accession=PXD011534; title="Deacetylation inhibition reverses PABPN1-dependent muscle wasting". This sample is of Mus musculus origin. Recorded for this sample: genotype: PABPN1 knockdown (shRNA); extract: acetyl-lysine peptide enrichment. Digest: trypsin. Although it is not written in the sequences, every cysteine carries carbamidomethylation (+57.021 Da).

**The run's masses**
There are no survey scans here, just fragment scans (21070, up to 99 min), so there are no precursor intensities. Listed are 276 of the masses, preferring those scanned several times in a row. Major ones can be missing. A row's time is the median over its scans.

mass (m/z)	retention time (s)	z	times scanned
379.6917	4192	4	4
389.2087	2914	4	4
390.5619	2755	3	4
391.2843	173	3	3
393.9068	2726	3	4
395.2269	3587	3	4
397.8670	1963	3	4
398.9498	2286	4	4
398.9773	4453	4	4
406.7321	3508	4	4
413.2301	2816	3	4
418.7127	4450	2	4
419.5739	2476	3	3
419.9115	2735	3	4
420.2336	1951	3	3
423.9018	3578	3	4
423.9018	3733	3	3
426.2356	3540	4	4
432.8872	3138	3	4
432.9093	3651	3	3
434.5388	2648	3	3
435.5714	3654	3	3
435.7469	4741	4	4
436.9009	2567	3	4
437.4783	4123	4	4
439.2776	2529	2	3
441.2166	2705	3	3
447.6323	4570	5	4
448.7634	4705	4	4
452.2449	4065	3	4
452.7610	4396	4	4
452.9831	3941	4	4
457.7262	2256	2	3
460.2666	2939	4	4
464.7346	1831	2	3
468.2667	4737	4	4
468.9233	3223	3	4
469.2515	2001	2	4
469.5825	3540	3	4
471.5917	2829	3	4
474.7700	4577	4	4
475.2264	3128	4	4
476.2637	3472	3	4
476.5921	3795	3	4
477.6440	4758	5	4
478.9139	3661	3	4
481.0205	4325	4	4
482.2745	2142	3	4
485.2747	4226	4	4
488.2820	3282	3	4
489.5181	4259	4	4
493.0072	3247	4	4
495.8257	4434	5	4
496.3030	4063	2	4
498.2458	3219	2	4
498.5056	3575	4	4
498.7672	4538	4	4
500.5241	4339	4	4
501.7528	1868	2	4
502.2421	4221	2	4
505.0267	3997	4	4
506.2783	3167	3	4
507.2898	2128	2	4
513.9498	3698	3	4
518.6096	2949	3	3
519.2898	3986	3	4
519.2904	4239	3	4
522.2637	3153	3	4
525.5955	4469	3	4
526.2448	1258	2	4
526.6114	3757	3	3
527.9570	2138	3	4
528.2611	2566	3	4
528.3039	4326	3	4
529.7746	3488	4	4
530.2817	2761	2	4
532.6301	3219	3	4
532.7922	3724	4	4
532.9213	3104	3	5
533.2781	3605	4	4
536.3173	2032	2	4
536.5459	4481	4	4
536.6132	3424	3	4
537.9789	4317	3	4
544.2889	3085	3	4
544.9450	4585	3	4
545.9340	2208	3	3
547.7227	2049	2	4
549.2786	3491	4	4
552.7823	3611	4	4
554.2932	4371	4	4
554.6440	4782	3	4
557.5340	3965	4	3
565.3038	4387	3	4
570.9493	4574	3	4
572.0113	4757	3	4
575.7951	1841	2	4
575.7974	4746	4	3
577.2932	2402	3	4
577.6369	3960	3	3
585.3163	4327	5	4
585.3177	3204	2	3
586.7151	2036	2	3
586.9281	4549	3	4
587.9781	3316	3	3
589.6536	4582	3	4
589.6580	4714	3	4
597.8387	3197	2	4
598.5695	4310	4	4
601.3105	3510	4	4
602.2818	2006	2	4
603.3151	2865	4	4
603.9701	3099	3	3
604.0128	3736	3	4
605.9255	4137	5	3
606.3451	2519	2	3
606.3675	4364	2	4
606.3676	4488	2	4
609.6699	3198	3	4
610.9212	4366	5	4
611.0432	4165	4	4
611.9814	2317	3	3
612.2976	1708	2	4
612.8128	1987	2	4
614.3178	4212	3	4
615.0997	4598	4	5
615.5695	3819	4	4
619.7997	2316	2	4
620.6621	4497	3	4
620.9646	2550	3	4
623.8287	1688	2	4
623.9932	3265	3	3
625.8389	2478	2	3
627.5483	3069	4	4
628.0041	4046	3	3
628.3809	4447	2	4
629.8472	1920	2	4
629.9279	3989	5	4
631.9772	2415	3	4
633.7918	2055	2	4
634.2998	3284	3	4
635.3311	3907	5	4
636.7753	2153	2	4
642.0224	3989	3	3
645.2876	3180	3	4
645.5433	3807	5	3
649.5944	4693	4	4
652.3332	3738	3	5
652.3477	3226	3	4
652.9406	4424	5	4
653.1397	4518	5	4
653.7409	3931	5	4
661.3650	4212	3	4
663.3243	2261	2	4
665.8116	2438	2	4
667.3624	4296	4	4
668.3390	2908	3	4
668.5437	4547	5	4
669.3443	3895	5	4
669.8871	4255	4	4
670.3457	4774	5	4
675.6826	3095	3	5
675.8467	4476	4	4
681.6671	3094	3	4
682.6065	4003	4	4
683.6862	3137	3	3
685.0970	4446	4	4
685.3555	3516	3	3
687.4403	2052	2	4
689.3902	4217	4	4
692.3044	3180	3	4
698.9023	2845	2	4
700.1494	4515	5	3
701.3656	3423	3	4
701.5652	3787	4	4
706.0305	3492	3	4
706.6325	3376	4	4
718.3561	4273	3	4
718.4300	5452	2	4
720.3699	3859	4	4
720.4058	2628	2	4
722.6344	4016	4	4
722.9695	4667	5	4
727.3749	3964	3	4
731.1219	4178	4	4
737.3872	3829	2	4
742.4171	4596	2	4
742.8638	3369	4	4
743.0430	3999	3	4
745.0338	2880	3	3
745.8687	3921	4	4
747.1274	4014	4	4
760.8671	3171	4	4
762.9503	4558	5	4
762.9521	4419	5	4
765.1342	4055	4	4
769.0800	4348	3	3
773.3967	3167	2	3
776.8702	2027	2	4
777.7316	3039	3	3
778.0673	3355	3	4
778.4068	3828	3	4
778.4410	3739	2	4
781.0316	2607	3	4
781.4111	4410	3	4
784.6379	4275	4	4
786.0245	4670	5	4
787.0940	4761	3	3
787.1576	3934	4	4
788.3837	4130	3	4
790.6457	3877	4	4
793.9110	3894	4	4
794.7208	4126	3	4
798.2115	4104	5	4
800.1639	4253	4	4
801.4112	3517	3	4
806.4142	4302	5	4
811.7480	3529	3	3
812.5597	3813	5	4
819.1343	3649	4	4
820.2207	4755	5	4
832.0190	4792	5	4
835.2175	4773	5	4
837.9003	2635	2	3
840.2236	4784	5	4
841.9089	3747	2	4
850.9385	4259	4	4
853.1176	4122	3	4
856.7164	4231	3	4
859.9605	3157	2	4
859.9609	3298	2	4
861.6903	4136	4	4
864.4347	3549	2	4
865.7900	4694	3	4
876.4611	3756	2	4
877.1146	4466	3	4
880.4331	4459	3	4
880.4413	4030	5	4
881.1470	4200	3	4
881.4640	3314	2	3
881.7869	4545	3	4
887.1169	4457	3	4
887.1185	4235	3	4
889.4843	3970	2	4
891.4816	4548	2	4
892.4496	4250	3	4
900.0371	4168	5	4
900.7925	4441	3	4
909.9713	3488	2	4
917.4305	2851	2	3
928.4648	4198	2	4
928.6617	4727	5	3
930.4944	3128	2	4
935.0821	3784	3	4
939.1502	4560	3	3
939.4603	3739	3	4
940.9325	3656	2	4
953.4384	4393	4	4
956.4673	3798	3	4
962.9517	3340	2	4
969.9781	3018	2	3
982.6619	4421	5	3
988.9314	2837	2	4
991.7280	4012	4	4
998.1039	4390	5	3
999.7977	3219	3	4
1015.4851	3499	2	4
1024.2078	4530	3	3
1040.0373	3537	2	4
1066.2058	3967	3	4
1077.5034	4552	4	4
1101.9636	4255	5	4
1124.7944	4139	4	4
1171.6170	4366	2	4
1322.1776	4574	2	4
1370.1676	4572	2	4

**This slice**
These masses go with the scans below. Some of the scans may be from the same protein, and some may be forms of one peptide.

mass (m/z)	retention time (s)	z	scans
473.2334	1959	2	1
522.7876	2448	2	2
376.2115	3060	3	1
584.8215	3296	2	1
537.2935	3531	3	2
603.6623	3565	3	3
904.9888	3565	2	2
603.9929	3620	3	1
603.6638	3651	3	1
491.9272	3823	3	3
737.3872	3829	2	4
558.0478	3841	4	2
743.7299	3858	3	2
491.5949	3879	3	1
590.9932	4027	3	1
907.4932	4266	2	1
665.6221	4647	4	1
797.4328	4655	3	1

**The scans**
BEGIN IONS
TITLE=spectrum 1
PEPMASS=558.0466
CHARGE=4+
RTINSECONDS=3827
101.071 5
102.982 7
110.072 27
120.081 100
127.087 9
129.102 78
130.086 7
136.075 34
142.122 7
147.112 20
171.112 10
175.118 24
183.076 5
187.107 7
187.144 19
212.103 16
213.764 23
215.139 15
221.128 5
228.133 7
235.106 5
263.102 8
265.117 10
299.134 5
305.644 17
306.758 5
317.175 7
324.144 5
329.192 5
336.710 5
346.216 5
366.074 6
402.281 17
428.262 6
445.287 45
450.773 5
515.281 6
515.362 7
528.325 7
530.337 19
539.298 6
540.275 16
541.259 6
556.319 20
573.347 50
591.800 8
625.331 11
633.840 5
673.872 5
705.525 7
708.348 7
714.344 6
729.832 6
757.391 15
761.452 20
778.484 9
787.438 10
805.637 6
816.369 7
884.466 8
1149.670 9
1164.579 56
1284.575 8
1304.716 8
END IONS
Fragment matches: 175.118 = y1; 346.216 = y2; 445.287 = y3; 573.347 = y4; 336.710 = y5(2+); 787.438 = y6; 884.466 = b7; 591.800 = b10(2+); 329.192 = y2-NH3; 428.262 = y3-NH3; 556.319 = y4-NH3; 1164.579 = b10-H2O; 265.117 = a2; 212.103 = NP internal; 228.133 = IN internal; 235.106 = FD-CO internal; 263.102 = FD internal; 299.134 = PNS internal; 101.071 = imm. Q; 110.072 = imm. H; 120.081 = imm. F; 136.075 = imm. Y
Possible sequences:
1. EYKVHINPNSLFDVQVK(+43.01)R: 0.40
2. other: 0.60

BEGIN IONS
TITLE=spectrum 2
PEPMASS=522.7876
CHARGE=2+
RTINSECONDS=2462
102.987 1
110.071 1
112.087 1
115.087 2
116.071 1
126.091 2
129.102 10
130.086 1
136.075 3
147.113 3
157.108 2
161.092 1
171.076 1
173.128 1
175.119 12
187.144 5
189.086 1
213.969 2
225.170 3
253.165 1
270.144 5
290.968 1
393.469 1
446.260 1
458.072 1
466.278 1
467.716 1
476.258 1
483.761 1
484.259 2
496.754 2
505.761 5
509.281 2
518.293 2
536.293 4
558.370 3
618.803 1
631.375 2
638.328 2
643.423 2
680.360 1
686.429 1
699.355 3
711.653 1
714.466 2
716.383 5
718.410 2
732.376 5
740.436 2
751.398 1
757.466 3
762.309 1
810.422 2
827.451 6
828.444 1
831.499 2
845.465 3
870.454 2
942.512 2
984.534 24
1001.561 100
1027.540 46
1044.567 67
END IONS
Fragment matches: 175.119 = y1; 509.281 = y3; 638.328 = y4; 536.293 = b4; 699.355 = b5; 870.454 = b6; 157.108 = y1-H2O; 253.165 = b2-NH3; 1044.567 = parent; 110.071 = imm. H; 112.087 = imm. R-NH3; 136.075 = imm. Y
Possible sequences:
1. RIHEYK(+43.01)R: 0.40
2. other: 0.60

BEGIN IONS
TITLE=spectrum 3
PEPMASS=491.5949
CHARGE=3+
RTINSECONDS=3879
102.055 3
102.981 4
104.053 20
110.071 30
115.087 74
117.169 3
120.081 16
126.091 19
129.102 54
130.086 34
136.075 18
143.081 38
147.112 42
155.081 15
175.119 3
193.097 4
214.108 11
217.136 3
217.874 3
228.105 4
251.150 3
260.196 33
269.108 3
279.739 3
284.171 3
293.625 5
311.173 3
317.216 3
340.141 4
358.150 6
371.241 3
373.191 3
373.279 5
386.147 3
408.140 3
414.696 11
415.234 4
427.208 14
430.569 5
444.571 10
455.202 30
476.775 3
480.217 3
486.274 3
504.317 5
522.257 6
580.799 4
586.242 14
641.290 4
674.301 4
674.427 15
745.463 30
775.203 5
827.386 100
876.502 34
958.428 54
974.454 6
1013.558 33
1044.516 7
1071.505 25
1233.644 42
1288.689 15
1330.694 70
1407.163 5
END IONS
Fragment matches: 147.112 = y1; 260.196 = y2; 373.279 = y3; 504.317 = y4; 674.427 = y5; 745.463 = y6; 876.502 = y7; 1013.558 = y8; 1233.644 = y10; 1330.694 = y11; 143.081 = b2; 129.102 = y1-H2O; 130.086 = y1-NH3; 115.087 = a2; 155.081 = PG internal; 269.108 = HM internal; 340.141 = HMA internal; 358.150 = GYH internal; 373.191 = MAK(+42.01) internal; 415.234 = K(+42.01)MI internal; 455.202 = PGYH internal; 486.274 = AK(+42.01)MI internal; 586.242 = PGYHM internal; 104.053 = imm. M; 110.071 = imm. H; 126.091 = imm. K(ac)-NH3; 136.075 = imm. Y
Possible sequences:
1. AAPGYHMAK(+42.01)MIIK: 0.99

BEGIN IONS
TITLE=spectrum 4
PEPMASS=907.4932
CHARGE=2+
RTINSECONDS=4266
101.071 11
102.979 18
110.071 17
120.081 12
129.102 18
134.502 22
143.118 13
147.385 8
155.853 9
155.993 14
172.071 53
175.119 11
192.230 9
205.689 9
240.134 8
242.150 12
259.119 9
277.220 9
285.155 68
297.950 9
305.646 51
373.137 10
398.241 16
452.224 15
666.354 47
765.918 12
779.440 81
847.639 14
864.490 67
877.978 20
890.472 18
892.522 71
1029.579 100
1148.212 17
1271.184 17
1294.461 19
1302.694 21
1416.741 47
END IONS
Fragment matches: 175.119 = y1; 452.224 = y3; 666.354 = y5; 779.440 = y6; 892.522 = y7; 1029.579 = y8; 1302.694 = y10; 1416.741 = y11; 172.071 = b1; 285.155 = b2; 398.241 = b3; 101.071 = imm. Q; 110.071 = imm. H
Possible sequences:
1. (+43.01)-QLLNCLHIITLYNR: 0.90

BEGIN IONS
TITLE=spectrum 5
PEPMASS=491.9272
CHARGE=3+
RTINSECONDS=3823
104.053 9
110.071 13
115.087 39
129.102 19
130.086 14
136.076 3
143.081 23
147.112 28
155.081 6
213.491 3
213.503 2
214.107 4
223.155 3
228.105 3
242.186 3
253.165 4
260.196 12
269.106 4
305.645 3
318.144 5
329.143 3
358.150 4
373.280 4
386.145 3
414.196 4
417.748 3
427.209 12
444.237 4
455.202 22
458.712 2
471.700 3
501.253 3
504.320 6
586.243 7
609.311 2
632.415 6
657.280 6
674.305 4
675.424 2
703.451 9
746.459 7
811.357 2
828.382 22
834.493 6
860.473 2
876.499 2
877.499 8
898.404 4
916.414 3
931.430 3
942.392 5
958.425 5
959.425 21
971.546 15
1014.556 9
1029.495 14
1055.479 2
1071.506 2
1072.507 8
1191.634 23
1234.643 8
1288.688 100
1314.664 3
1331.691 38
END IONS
Relative to scan 3, the neutral mass is about 1.00 Da heavier. Recurring here: scan 3's b2, y1, y2, y3 and y4. Shifted by that mass: that scan's y5 to 675.424, y6 to 746.459, y7 to 877.499, y8 to 1014.556, y10 to 1234.643.
Fragment matches: 147.112 = y1; 260.196 = y2; 373.280 = y3; 504.320 = y4; 675.424 = y5; 746.459 = y6; 877.499 = y7; 1014.556 = y8; 1234.643 = y10; 1331.691 = y11; 143.081 = b2; 129.102 = y1-H2O; 130.086 = y1-NH3; 242.186 = y2-H2O; 860.473 = y7-NH3; 609.311 = y10-NH3(2+); 1314.664 = y11-NH3; 115.087 = a2; 318.144 = PGY internal; 358.150 = GYH internal; 455.202 = PGYH internal; 586.243 = PGYHM internal; 657.280 = PGYHMA internal; 104.053 = imm. M; 110.071 = imm. H; 136.076 = imm. Y
Possible sequences:
1. AAPGYHMAK(+43.01)MIIK: 0.75
2. other: 0.25

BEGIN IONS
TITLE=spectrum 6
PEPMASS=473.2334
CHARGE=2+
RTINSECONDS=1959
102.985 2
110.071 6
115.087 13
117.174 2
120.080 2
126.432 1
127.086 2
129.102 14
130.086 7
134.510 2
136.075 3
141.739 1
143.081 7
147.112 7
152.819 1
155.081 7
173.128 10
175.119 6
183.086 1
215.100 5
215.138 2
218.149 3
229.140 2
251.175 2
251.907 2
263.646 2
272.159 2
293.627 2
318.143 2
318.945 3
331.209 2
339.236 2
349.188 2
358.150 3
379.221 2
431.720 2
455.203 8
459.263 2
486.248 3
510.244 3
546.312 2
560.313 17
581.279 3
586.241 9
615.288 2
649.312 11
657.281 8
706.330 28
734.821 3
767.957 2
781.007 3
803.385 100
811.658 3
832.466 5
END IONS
Relative to scan 3, this peptide measures about 527.31 Da lighter. Shared peaks include that scan's b2 and y1. Shifted by that mass: that scan's y6 to 218.149 (y2 here), y7 to 349.188 (y3 here), y8 to 486.248 (y4 here), y10 to 706.330 (y6 here), y11 to 803.385 (y7 here).
Fragment matches: 147.112 = y1; 218.149 = y2; 349.188 = y3; 486.248 = y4; 649.312 = y5; 706.330 = y6; 803.385 = y7; 143.081 = b2; 129.102 = y1-H2O; 130.086 = y1-NH3; 115.087 = a2; 127.086 = PG-CO internal; 155.081 = PG internal; 318.143 = PGY internal; 358.150 = GYH internal; 455.203 = PGYH internal; 586.241 = PGYHM internal; 657.281 = PGYHMA internal; 110.071 = imm. H; 136.075 = imm. Y
Possible sequences:
1. AAPGYHMAK: 0.99

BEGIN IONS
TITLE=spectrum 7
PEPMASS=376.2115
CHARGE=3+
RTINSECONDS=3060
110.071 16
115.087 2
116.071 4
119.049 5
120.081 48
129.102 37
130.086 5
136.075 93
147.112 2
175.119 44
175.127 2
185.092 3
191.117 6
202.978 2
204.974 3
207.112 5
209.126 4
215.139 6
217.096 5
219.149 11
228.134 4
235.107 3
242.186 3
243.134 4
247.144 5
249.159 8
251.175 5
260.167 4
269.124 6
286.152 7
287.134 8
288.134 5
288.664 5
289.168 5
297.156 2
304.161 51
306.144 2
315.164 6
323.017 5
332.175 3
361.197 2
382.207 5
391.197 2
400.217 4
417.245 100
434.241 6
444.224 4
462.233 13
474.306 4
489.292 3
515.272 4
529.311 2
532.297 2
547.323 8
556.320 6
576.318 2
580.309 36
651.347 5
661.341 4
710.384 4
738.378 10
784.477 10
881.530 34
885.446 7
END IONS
Fragment matches: 175.119 = y1; 304.161 = y2; 417.245 = y3; 209.126 = y3(2+); 580.309 = y4; 651.347 = y5; 738.378 = y6; 885.446 = y7; 242.186 = b2; 547.323 = b5; 710.384 = b6; 286.152 = y2-H2O; 287.134 = y2-NH3; 400.217 = y3-NH3; 529.311 = b5-H2O; 207.112 = FS-CO internal; 215.139 = LE-CO internal; 217.096 = FS-H2O internal; 235.107 = FS internal; 243.134 = LE internal; 288.134 = FSA-H2O internal; 306.144 = FSA internal; 434.241 = KFSA internal; 120.081 = imm. F; 136.075 = imm. Y
Possible sequences:
1. LKFSAYLER: 0.98

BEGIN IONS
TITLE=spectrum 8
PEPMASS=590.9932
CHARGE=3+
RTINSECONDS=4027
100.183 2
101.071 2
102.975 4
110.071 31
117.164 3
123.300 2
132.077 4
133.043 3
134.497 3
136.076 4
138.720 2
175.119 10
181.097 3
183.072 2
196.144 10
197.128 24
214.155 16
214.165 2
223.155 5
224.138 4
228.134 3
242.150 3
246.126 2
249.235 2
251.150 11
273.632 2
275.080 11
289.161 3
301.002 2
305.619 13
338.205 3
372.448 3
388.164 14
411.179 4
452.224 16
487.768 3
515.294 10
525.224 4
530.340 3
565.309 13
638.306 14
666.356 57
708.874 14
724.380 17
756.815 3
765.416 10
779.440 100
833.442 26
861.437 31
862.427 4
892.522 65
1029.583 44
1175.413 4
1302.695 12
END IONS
Against scan 4, the neutral mass is about 43.01 Da lighter. The peaks in common include scan 4's y1, y3, y5, y6, y7, y8 and y10.
Fragment matches: 175.119 = y1; 289.161 = y2; 452.224 = y3; 565.309 = y4; 666.356 = y5; 779.440 = y6; 892.522 = y7; 1029.583 = y8; 515.294 = y8(2+); 1302.695 = y10; 708.874 = y11(2+); 765.416 = y12(2+); 242.150 = b2; 224.138 = b2-H2O; 338.205 = b3-NH3; 724.380 = b6-H2O; 861.437 = b7-H2O; 862.427 = b7-NH3; 487.768 = b8-H2O(2+); 101.071 = a1; 214.155 = a2; 223.155 = LH-CO internal; 228.134 = LN internal; 251.150 = LH internal; 275.080 = NC internal; 388.164 = LNC internal; 411.179 = CLH internal; 525.224 = NCLH internal; 110.071 = imm. H; 133.043 = imm. C(cam); 136.076 = imm. Y
Possible sequences:
1. QLLNCLHIITLYNR: 0.99

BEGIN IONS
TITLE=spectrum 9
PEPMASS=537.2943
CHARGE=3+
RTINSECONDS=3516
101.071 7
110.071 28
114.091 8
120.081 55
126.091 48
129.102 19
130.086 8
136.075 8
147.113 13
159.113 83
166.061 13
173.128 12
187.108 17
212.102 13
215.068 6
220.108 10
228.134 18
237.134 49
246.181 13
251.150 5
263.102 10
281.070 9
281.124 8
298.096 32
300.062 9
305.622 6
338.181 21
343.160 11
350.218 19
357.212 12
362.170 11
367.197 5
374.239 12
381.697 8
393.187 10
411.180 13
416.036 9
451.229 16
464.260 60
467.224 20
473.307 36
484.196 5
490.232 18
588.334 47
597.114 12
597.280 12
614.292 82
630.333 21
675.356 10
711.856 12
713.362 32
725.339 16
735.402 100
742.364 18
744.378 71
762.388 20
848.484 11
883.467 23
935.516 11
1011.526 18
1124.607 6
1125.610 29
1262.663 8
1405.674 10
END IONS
Fragment matches: 147.113 = y1; 246.181 = y2; 374.239 = y3; 473.307 = y4; 588.334 = y5; 735.402 = y6; 848.484 = y7; 935.516 = y8; 237.134 = b2; 350.218 = b3; 464.260 = b4; 675.356 = b6; 338.181 = b6(2+); 762.388 = b7; 381.697 = b7(2+); 129.102 = y1-H2O; 130.086 = y1-NH3; 357.212 = y3-NH3; 744.378 = b7-H2O; 212.102 = NP internal; 228.134 = IN internal; 251.150 = HI internal; 263.102 = FD internal; 343.160 = DVQ internal; 362.170 = FDV internal; 490.232 = FDVQ internal; 101.071 = imm. Q; 110.071 = imm. H; 120.081 = imm. F
Possible sequences:
1. VHINPNSLFDVQVK: 0.99

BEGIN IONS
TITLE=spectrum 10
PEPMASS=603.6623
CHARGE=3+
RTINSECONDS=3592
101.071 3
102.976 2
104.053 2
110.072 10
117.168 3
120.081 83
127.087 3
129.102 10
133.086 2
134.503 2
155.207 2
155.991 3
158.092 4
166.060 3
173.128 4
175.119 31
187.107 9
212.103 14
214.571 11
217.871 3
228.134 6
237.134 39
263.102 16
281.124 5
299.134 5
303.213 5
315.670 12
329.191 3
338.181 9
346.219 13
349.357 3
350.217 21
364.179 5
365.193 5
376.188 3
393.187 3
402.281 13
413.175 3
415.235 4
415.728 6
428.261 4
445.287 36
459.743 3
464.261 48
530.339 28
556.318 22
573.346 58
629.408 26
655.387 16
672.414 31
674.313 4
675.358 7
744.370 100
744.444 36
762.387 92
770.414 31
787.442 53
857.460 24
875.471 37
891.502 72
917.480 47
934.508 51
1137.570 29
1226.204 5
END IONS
Relative to scan 9, the neutral mass is about 199.10 Da heavier. The peaks in common include that scan's b2, b3, b4, b6, b6(2+) and b7. Moved by the same mass: that scan's y1 to 346.219 (y2 here), y2 to 445.287 (y3 here), y3 to 573.346 (y4 here), y4 to 672.414 (y5 here), y5 to 787.442 (y6 here).
Fragment matches: 175.119 = y1; 346.219 = y2; 445.287 = y3; 573.346 = y4; 672.414 = y5; 787.442 = y6; 934.508 = y7; 237.134 = b2; 350.217 = b3; 464.261 = b4; 675.358 = b6; 338.181 = b6(2+); 762.387 = b7; 875.471 = b8; 1137.570 = b10; 158.092 = y1-NH3; 329.191 = y2-NH3; 428.261 = y3-NH3; 556.318 = y4-NH3; 655.387 = y5-NH3; 770.414 = y6-NH3; 917.480 = y7-NH3; 744.370 = b7-H2O; 857.460 = b8-H2O; 212.103 = NP internal; 228.134 = IN internal; 263.102 = FD internal; 281.124 = PNS-H2O internal; 299.134 = PNS internal; 365.193 = HIN internal; 376.188 = LFD internal; 413.175 = NPNS internal; 674.313 = PNSLFD internal; 101.071 = imm. Q; 110.072 = imm. H; 120.081 = imm. F
Possible sequences:
1. VHINPNSLFDVQVK(+43.01)R: 0.90

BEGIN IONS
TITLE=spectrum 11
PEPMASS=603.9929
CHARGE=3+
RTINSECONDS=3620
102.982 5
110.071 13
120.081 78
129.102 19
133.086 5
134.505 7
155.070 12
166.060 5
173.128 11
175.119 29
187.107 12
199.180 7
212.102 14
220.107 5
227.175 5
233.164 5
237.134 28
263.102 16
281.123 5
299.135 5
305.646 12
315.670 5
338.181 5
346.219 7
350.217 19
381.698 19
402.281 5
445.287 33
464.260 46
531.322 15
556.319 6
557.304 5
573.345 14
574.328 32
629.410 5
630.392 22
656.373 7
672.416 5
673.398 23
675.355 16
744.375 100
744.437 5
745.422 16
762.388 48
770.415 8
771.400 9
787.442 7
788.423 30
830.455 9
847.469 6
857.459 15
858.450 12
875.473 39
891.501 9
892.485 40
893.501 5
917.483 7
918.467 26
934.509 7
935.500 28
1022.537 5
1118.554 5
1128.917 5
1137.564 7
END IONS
Fragment matches: 175.119 = y1; 934.509 = y7; 237.134 = b2; 350.217 = b3; 464.260 = b4; 675.355 = b6; 338.181 = b6(2+); 762.388 = b7; 381.698 = b7(2+); 875.473 = b8; 1022.537 = b9; 1137.564 = b10; 917.483 = y7-NH3; 744.375 = b7-H2O; 857.459 = b8-H2O; 858.450 = b8-NH3; 212.102 = NP internal; 263.102 = FD internal; 281.123 = PNS-H2O internal; 299.135 = PNS internal; 110.071 = imm. H; 120.081 = imm. F
Possible sequences:
1. VHINPNSLFDVQ(+0.98)VK(+42.01)R picked at isotope +1: 0.90

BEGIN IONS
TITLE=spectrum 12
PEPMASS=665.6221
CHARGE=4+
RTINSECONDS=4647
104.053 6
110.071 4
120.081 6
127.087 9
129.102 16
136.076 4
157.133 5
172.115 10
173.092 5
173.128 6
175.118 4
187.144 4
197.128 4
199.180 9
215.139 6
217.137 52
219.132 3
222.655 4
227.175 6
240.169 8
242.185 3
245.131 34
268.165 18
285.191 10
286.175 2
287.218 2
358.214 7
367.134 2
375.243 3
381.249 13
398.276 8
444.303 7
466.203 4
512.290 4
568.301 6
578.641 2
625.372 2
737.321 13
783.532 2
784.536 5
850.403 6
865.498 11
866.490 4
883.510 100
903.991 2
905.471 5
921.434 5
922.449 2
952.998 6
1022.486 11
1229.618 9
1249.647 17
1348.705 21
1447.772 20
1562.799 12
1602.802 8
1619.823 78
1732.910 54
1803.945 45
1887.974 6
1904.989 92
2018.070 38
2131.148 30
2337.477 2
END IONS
Fragment matches: 175.118 = y1; 444.303 = y3; 222.655 = y3(2+); 883.510 = y8; 568.301 = y10(2+); 1249.647 = y11; 1348.705 = y12; 1447.772 = y13; 1562.799 = y14; 1619.823 = y15; 1732.910 = y16; 1803.945 = y17; 1904.989 = y18; 952.998 = y18(2+); 2018.070 = y19; 2131.148 = y20; 245.131 = b2; 358.214 = b3; 865.498 = y8-H2O; 866.490 = y8-NH3; 1602.802 = y15-NH3; 1887.974 = y18-NH3; 217.137 = a2; 173.092 = TA internal; 187.144 = IT-CO internal; 197.128 = IT-H2O internal; 199.180 = II-CO internal; 215.139 = IT internal; 227.175 = II internal; 268.165 = PAV internal; 286.175 = ITA internal; 367.134 = NHD internal; 466.203 = VNHD internal; 104.053 = imm. M; 110.071 = imm. H
Possible sequences:
1. MIIK(+42.01)LITAIGDVVNHDPAVGDRLR picked at isotope +1: 0.99

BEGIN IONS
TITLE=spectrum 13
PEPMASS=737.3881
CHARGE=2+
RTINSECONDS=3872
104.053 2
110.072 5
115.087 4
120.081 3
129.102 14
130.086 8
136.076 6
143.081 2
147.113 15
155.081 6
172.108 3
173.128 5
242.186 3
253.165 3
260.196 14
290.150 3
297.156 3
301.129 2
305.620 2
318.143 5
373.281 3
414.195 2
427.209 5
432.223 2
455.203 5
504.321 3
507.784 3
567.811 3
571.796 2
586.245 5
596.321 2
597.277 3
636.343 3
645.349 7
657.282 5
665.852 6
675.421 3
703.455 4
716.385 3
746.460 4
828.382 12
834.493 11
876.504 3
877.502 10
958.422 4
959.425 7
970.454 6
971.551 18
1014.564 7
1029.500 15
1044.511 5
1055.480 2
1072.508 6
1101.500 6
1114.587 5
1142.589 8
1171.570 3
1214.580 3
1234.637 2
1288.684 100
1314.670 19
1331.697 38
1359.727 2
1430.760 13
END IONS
Against scan 3, this peptide measures about 1.00 Da heavier. Shared peaks include that scan's b2, y1, y2, y3 and y4. Moved by the same mass: that scan's y5 to 675.421, y6 to 746.460, y7 to 877.502, y8 to 1014.564, y10 to 1234.637.
Fragment matches: 147.113 = y1; 260.196 = y2; 373.281 = y3; 504.321 = y4; 675.421 = y5; 746.460 = y6; 877.502 = y7; 1014.564 = y8; 507.784 = y8(2+); 1234.637 = y10; 1331.697 = y11; 143.081 = b2; 297.156 = b4; 597.277 = b6; 970.454 = b9; 1101.500 = b10; 1214.580 = b11; 129.102 = y1-H2O; 130.086 = y1-NH3; 242.186 = y2-H2O; 1314.670 = y11-NH3; 115.087 = a2; 318.143 = PGY internal; 455.203 = PGYH internal; 586.245 = PGYHM internal; 657.282 = PGYHMA internal; 104.053 = imm. M; 110.072 = imm. H; 136.076 = imm. Y
Possible sequences:
1. AAPGYHMAK(+43.01)MIIK: 0.90

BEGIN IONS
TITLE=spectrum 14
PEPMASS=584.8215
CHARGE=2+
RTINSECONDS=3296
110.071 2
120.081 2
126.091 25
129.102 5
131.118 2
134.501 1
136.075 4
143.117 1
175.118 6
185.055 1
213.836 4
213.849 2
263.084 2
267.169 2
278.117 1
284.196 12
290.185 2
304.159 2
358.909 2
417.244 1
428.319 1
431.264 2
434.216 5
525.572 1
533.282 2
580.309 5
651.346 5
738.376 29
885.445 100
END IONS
Relative to scan 7, the neutral mass is about 42.02 Da heavier. The peaks in common include scan 7's y1, y2, y3, y4, y5, y6 and y7. Shifted by that mass: scan 7's b2 to 284.196.
Fragment matches: 175.118 = y1; 304.159 = y2; 417.244 = y3; 580.309 = y4; 651.346 = y5; 738.376 = y6; 885.445 = y7; 284.196 = b2; 431.264 = b3; 434.216 = y7-H2O(2+); 267.169 = b2-NH3; 120.081 = imm. F; 126.091 = imm. K(ac)-NH3; 136.075 = imm. Y; 143.117 = imm. K(ac)
Possible sequences:
1. LK(+42.01)FSAYLER: 0.99

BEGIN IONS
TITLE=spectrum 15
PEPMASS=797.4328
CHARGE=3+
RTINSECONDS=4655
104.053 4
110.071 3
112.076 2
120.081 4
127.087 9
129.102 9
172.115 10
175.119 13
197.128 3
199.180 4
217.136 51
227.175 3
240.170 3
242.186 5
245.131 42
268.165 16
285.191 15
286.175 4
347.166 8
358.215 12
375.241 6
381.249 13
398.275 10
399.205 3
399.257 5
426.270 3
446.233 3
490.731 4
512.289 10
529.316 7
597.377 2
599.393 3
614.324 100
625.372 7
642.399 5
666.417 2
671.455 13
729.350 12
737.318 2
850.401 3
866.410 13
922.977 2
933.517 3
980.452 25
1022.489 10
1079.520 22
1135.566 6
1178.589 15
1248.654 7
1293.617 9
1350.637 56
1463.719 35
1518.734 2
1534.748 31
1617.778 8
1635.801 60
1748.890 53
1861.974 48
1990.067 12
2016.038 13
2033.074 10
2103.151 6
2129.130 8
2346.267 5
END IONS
Fragment matches: 175.119 = y1; 347.166 = y3; 446.233 = y4; 614.324 = y6; 729.350 = y7; 866.410 = y8; 980.452 = y9; 490.731 = y9(2+); 1079.520 = y10; 1178.589 = y11; 1293.617 = y12; 1350.637 = y13; 1463.719 = y14; 1534.748 = y15; 1635.801 = y16; 1748.890 = y17; 1861.974 = y18; 245.131 = b2; 358.215 = b3; 922.977 = y18-NH3(2+); 217.136 = a2; 199.180 = II-CO internal; 227.175 = II internal; 268.165 = PAV internal; 286.175 = ITA internal; 399.257 = LITA internal; 104.053 = imm. M; 110.071 = imm. H
Possible sequences:
1. MIIK(+42.01)LITAIGDVVNHDPAVGDR picked at isotope +1: 0.99

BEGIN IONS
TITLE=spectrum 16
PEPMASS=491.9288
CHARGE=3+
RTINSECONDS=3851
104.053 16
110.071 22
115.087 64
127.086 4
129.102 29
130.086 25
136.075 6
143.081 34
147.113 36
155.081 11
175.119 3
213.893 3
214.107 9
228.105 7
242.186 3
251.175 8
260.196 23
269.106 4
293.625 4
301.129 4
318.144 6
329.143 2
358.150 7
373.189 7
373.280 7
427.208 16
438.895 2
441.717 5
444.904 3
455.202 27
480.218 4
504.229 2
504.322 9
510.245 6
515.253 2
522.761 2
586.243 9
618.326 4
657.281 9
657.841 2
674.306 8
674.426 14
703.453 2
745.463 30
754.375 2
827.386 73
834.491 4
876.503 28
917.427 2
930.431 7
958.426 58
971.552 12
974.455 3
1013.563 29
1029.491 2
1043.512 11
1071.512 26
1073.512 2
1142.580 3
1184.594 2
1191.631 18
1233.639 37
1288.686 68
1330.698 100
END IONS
Fragment matches: 147.113 = y1; 260.196 = y2; 373.280 = y3; 504.322 = y4; 674.426 = y5; 745.463 = y6; 876.503 = y7; 1013.563 = y8; 1233.639 = y10; 1330.698 = y11; 143.081 = b2; 129.102 = y1-H2O; 130.086 = y1-NH3; 242.186 = y2-H2O; 115.087 = a2; 127.086 = PG-CO internal; 155.081 = PG internal; 269.106 = HM internal; 301.129 = YH internal; 318.144 = PGY internal; 358.150 = GYH internal; 373.189 = MAK(+42.01) internal; 455.202 = PGYH internal; 504.229 = MAK(+42.01)M internal; 510.245 = HMAK(+42.01) internal; 586.243 = PGYHM internal; 657.281 = PGYHMA internal; 104.053 = imm. M; 110.071 = imm. H; 136.075 = imm. Y
Possible sequences:
1. AAPGYHMAK(+42.01)MIIK picked at isotope +1: 0.99

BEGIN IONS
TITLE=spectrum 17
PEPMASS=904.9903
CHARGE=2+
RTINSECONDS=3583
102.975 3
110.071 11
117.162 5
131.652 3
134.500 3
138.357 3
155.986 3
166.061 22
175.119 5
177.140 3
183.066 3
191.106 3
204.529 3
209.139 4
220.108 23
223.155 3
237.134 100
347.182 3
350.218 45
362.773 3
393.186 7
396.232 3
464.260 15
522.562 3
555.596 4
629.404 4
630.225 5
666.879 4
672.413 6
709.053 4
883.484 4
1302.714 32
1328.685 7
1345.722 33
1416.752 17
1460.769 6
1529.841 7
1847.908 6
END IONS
Fragment matches: 175.119 = y1; 237.134 = b2; 350.218 = b3; 464.260 = b4; 1328.685 = y11-NH3; 209.139 = a2; 110.071 = imm. H
Possible sequences:
1. VHINPNSLFDVQ(+0.98)VK(+42.01)R: 0.40
2. other: 0.60

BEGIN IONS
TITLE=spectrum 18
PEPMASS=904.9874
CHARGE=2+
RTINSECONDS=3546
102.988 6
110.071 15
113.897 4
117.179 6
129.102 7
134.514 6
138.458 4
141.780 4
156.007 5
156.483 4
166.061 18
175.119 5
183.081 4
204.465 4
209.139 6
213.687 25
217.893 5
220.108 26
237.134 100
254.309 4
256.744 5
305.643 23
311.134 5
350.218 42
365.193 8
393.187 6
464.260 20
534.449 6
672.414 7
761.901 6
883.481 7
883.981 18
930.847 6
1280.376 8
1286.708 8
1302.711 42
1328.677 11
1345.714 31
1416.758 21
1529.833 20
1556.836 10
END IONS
Fragment matches: 175.119 = y1; 1345.714 = y11; 237.134 = b2; 350.218 = b3; 464.260 = b4; 1328.677 = y11-NH3; 209.139 = a2; 365.193 = HIN internal; 110.071 = imm. H
Possible sequences:
1. VHINPNSLFDVQ(+0.98)VK(+42.01)R: 0.30
2. other: 0.70

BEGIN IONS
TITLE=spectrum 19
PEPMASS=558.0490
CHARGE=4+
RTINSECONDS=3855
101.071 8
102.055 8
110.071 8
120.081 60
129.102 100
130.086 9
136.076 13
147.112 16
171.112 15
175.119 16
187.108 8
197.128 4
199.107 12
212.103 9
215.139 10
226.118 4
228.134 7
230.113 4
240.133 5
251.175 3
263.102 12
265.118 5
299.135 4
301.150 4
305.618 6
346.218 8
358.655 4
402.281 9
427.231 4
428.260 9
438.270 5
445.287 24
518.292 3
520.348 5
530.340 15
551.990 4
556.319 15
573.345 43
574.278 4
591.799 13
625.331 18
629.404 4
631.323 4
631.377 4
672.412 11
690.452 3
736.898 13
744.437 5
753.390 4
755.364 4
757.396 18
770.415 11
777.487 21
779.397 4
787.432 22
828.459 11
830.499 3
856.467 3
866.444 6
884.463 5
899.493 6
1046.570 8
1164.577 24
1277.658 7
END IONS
Relative to scan 10, the neutral mass is about 420.20 Da heavier. Shared peaks include that scan's y1, y2, y3, y4, y5 and y6. Moved by the same mass: that scan's b3 to 770.415 (b6 here), b4 to 884.463 (b7 here).
Fragment matches: 175.119 = y1; 346.218 = y2; 445.287 = y3; 573.345 = y4; 672.412 = y5; 787.432 = y6; 770.415 = b6; 884.463 = b7; 591.799 = b10(2+); 779.397 = b13(2+); 428.260 = y3-NH3; 556.319 = y4-NH3; 753.390 = b6-NH3; 866.444 = b7-H2O; 1164.577 = b10-H2O; 1277.658 = b11-H2O; 102.055 = a1; 265.118 = a2; 856.467 = a7; 212.103 = NP internal; 228.134 = IN internal; 263.102 = FD internal; 299.135 = PNS internal; 101.071 = imm. Q; 110.071 = imm. H; 120.081 = imm. F; 136.076 = imm. Y
Possible sequences:
1. EYKVHINPNSLFDVQVK(+43.01)R: 0.90

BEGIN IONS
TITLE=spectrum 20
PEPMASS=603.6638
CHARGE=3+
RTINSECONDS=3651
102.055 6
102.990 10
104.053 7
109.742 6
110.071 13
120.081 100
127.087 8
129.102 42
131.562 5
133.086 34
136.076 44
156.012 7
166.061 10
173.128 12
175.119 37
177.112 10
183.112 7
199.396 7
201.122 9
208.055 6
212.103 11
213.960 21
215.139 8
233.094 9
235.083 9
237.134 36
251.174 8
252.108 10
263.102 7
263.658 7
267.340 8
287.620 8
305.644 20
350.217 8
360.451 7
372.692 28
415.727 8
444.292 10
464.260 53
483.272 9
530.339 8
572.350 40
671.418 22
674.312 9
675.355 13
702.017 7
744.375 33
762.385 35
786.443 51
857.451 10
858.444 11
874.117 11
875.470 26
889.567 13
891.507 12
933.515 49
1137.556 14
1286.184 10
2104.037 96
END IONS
Fragment matches: 175.119 = y1; 444.292 = y3; 572.350 = y4; 671.418 = y5; 786.443 = y6; 933.515 = y7; 237.134 = b2; 350.217 = b3; 464.260 = b4; 675.355 = b6; 762.385 = b7; 875.470 = b8; 1137.556 = b10; 744.375 = b7-H2O; 372.692 = b7-H2O(2+); 858.444 = b8-NH3; 173.128 = SL-CO internal; 183.112 = SL-H2O internal; 201.122 = SL internal; 212.103 = NP internal; 263.102 = FD internal; 674.312 = PNSLFD internal; 110.071 = imm. H; 120.081 = imm. F
Possible sequences:
1. VHINPNSLFDVQVK(+42.01)R picked at isotope +1: 0.99

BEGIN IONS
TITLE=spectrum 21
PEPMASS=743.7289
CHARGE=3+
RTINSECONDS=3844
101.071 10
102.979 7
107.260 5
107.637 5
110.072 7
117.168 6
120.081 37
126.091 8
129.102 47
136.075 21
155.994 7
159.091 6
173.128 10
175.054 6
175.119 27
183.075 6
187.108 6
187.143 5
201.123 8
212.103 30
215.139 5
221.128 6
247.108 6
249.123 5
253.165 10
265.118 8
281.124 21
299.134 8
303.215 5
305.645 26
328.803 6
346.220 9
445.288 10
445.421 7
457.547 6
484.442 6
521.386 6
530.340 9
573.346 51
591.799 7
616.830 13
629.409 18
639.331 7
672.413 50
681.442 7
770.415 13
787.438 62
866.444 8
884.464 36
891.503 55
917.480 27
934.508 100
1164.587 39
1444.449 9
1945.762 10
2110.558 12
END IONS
The same neutral mass as scan 19, in a different charge state and at about the same time. The peaks in common include that scan's b7, b10(2+), y1, y2, y3, y4, y5 and y6.
Fragment matches: 175.119 = y1; 346.220 = y2; 445.288 = y3; 573.346 = y4; 672.413 = y5; 787.438 = y6; 934.508 = y7; 770.415 = b6; 884.464 = b7; 591.799 = b10(2+); 917.480 = y7-NH3; 866.444 = b7-H2O; 1164.587 = b10-H2O; 265.118 = a2; 173.128 = SL-CO internal; 201.123 = SL internal; 212.103 = NP internal; 281.124 = PNS-H2O internal; 299.134 = PNS internal; 101.071 = imm. Q; 110.072 = imm. H; 120.081 = imm. F; 136.075 = imm. Y
Possible sequences:
1. EYKVHINPNSLFDVQVK(+43.01)R: 0.90

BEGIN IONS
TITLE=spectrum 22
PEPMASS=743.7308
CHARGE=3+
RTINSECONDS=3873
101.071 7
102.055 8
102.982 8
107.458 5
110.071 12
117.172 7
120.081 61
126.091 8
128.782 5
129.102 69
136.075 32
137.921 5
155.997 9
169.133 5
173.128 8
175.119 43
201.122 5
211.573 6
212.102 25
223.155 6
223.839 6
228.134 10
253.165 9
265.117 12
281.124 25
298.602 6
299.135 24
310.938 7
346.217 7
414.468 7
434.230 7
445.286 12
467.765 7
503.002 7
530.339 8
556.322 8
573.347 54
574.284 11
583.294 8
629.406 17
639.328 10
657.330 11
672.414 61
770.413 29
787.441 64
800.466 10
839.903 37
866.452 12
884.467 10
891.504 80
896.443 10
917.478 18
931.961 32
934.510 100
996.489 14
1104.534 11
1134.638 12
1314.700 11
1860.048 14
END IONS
The same neutral mass as scan 19, in a different charge state and at about the same time. The peaks in common include that scan's b6, b7, y1, y2, y3, y4, y5 and y6.
Fragment matches: 175.119 = y1; 346.217 = y2; 445.286 = y3; 573.347 = y4; 672.414 = y5; 787.441 = y6; 934.510 = y7; 467.765 = y7(2+); 1134.638 = y9; 657.330 = b5; 770.413 = b6; 884.467 = b7; 556.322 = y4-NH3; 917.478 = y7-NH3; 639.328 = b5-H2O; 866.452 = b7-H2O; 434.230 = b7-NH3(2+); 583.294 = b10-NH3(2+); 102.055 = a1; 265.117 = a2; 173.128 = SL-CO internal; 201.122 = SL internal; 212.102 = NP internal; 228.134 = IN internal; 281.124 = PNS-H2O internal; 299.135 = PNS internal; 101.071 = imm. Q; 110.071 = imm. H; 120.081 = imm. F; 136.075 = imm. Y
Possible sequences:
1. EYKVHINPNSLFDVQVK(+43.01)R: 0.90

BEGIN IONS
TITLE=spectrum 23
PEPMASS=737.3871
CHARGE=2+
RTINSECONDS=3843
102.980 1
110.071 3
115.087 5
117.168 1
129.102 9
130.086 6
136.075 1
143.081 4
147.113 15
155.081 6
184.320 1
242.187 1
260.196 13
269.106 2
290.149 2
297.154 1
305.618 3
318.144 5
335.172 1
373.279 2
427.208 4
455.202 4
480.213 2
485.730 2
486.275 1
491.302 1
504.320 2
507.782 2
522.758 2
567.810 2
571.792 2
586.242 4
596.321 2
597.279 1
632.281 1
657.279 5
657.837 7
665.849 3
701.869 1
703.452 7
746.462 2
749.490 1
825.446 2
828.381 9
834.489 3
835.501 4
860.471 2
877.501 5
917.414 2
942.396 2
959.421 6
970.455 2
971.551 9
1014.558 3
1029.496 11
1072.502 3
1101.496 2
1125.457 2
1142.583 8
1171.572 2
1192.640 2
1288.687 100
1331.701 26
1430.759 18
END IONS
Same precursor as scan 13 and at about the same time. The peaks in common include scan 13's y2, y3, y4, y6, y7, y8, y8(2+) and y11.
Fragment matches: 147.113 = y1; 260.196 = y2; 373.279 = y3; 504.320 = y4; 746.462 = y6; 877.501 = y7; 1014.558 = y8; 507.782 = y8(2+); 1331.701 = y11; 701.869 = y12(2+); 143.081 = b2; 297.154 = b4; 597.279 = b6; 970.455 = b9; 485.730 = b9(2+); 1101.496 = b10; 129.102 = y1-H2O; 130.086 = y1-NH3; 242.187 = y2-H2O; 860.471 = y7-NH3; 657.837 = y11-NH3(2+); 115.087 = a2; 318.144 = PGY internal; 455.202 = PGYH internal; 586.242 = PGYHM internal; 657.279 = PGYHMA internal; 110.071 = imm. H; 136.075 = imm. Y
Possible sequences:
1. AAPGYHMAK(+43.01)MIIK: 0.75
2. other: 0.25

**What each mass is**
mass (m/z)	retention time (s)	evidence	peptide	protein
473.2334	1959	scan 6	AAPGYHMAK	Pygm (or a close relative)
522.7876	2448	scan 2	RIHEYK(+43.01)R (only a guess)	Pygm (or a close relative), if the peptide is right
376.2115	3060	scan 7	LKFSAYLER	Pygm
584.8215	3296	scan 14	LK(+42.01)FSAYLER	Pygm
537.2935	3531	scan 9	VHINPNSLFDVQVK	Pygm
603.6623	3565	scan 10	VHINPNSLFDVQVK(+43.01)R	Pygm
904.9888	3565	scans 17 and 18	VHINPNSLFDVQ(+0.98)VK(+42.01)R (only a guess)	Pygm, if the peptide is right
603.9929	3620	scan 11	VHINPNSLFDVQ(+0.98)VK(+42.01)R picked at isotope +1	Pygm
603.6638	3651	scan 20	VHINPNSLFDVQVK(+42.01)R picked at isotope +1	Pygm
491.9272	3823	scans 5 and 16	AAPGYHMAK(+42.01)MIIK picked at isotope +1	Pygm (or a close relative)
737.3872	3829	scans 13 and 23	AAPGYHMAK(+43.01)MIIK	Pygm (or a close relative)
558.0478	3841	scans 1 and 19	EYKVHINPNSLFDVQVK(+43.01)R	Pygm
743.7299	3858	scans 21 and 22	EYKVHINPNSLFDVQVK(+43.01)R	Pygm
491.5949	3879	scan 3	AAPGYHMAK(+42.01)MIIK	Pygm (or a close relative)
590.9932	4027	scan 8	QLLNCLHIITLYNR	Pygm (or a close relative)
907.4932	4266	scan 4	(+43.01)-QLLNCLHIITLYNR	Pygm (or a close relative)
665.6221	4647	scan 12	MIIK(+42.01)LITAIGDVVNHDPAVGDRLR picked at isotope +1	Pygm
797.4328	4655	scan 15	MIIK(+42.01)LITAIGDVVNHDPAVGDR picked at isotope +1	Pygm

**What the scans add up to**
- Scans 3, 4, 6, 7, 8, 9, 10, 11, 12, 13, 14, 15, 16, 19, 20, 21 and 22: 9 peptides of Glycogen phosphorylase, muscle form (Pygm, Q9WUB3). These scans cover residues 544-570, 577-590 and 610-642 of its 842 residues. 3 of the peptides could also come from a close relative. Scans 1, 2, 5, 17, 18 and 23 may belong here too.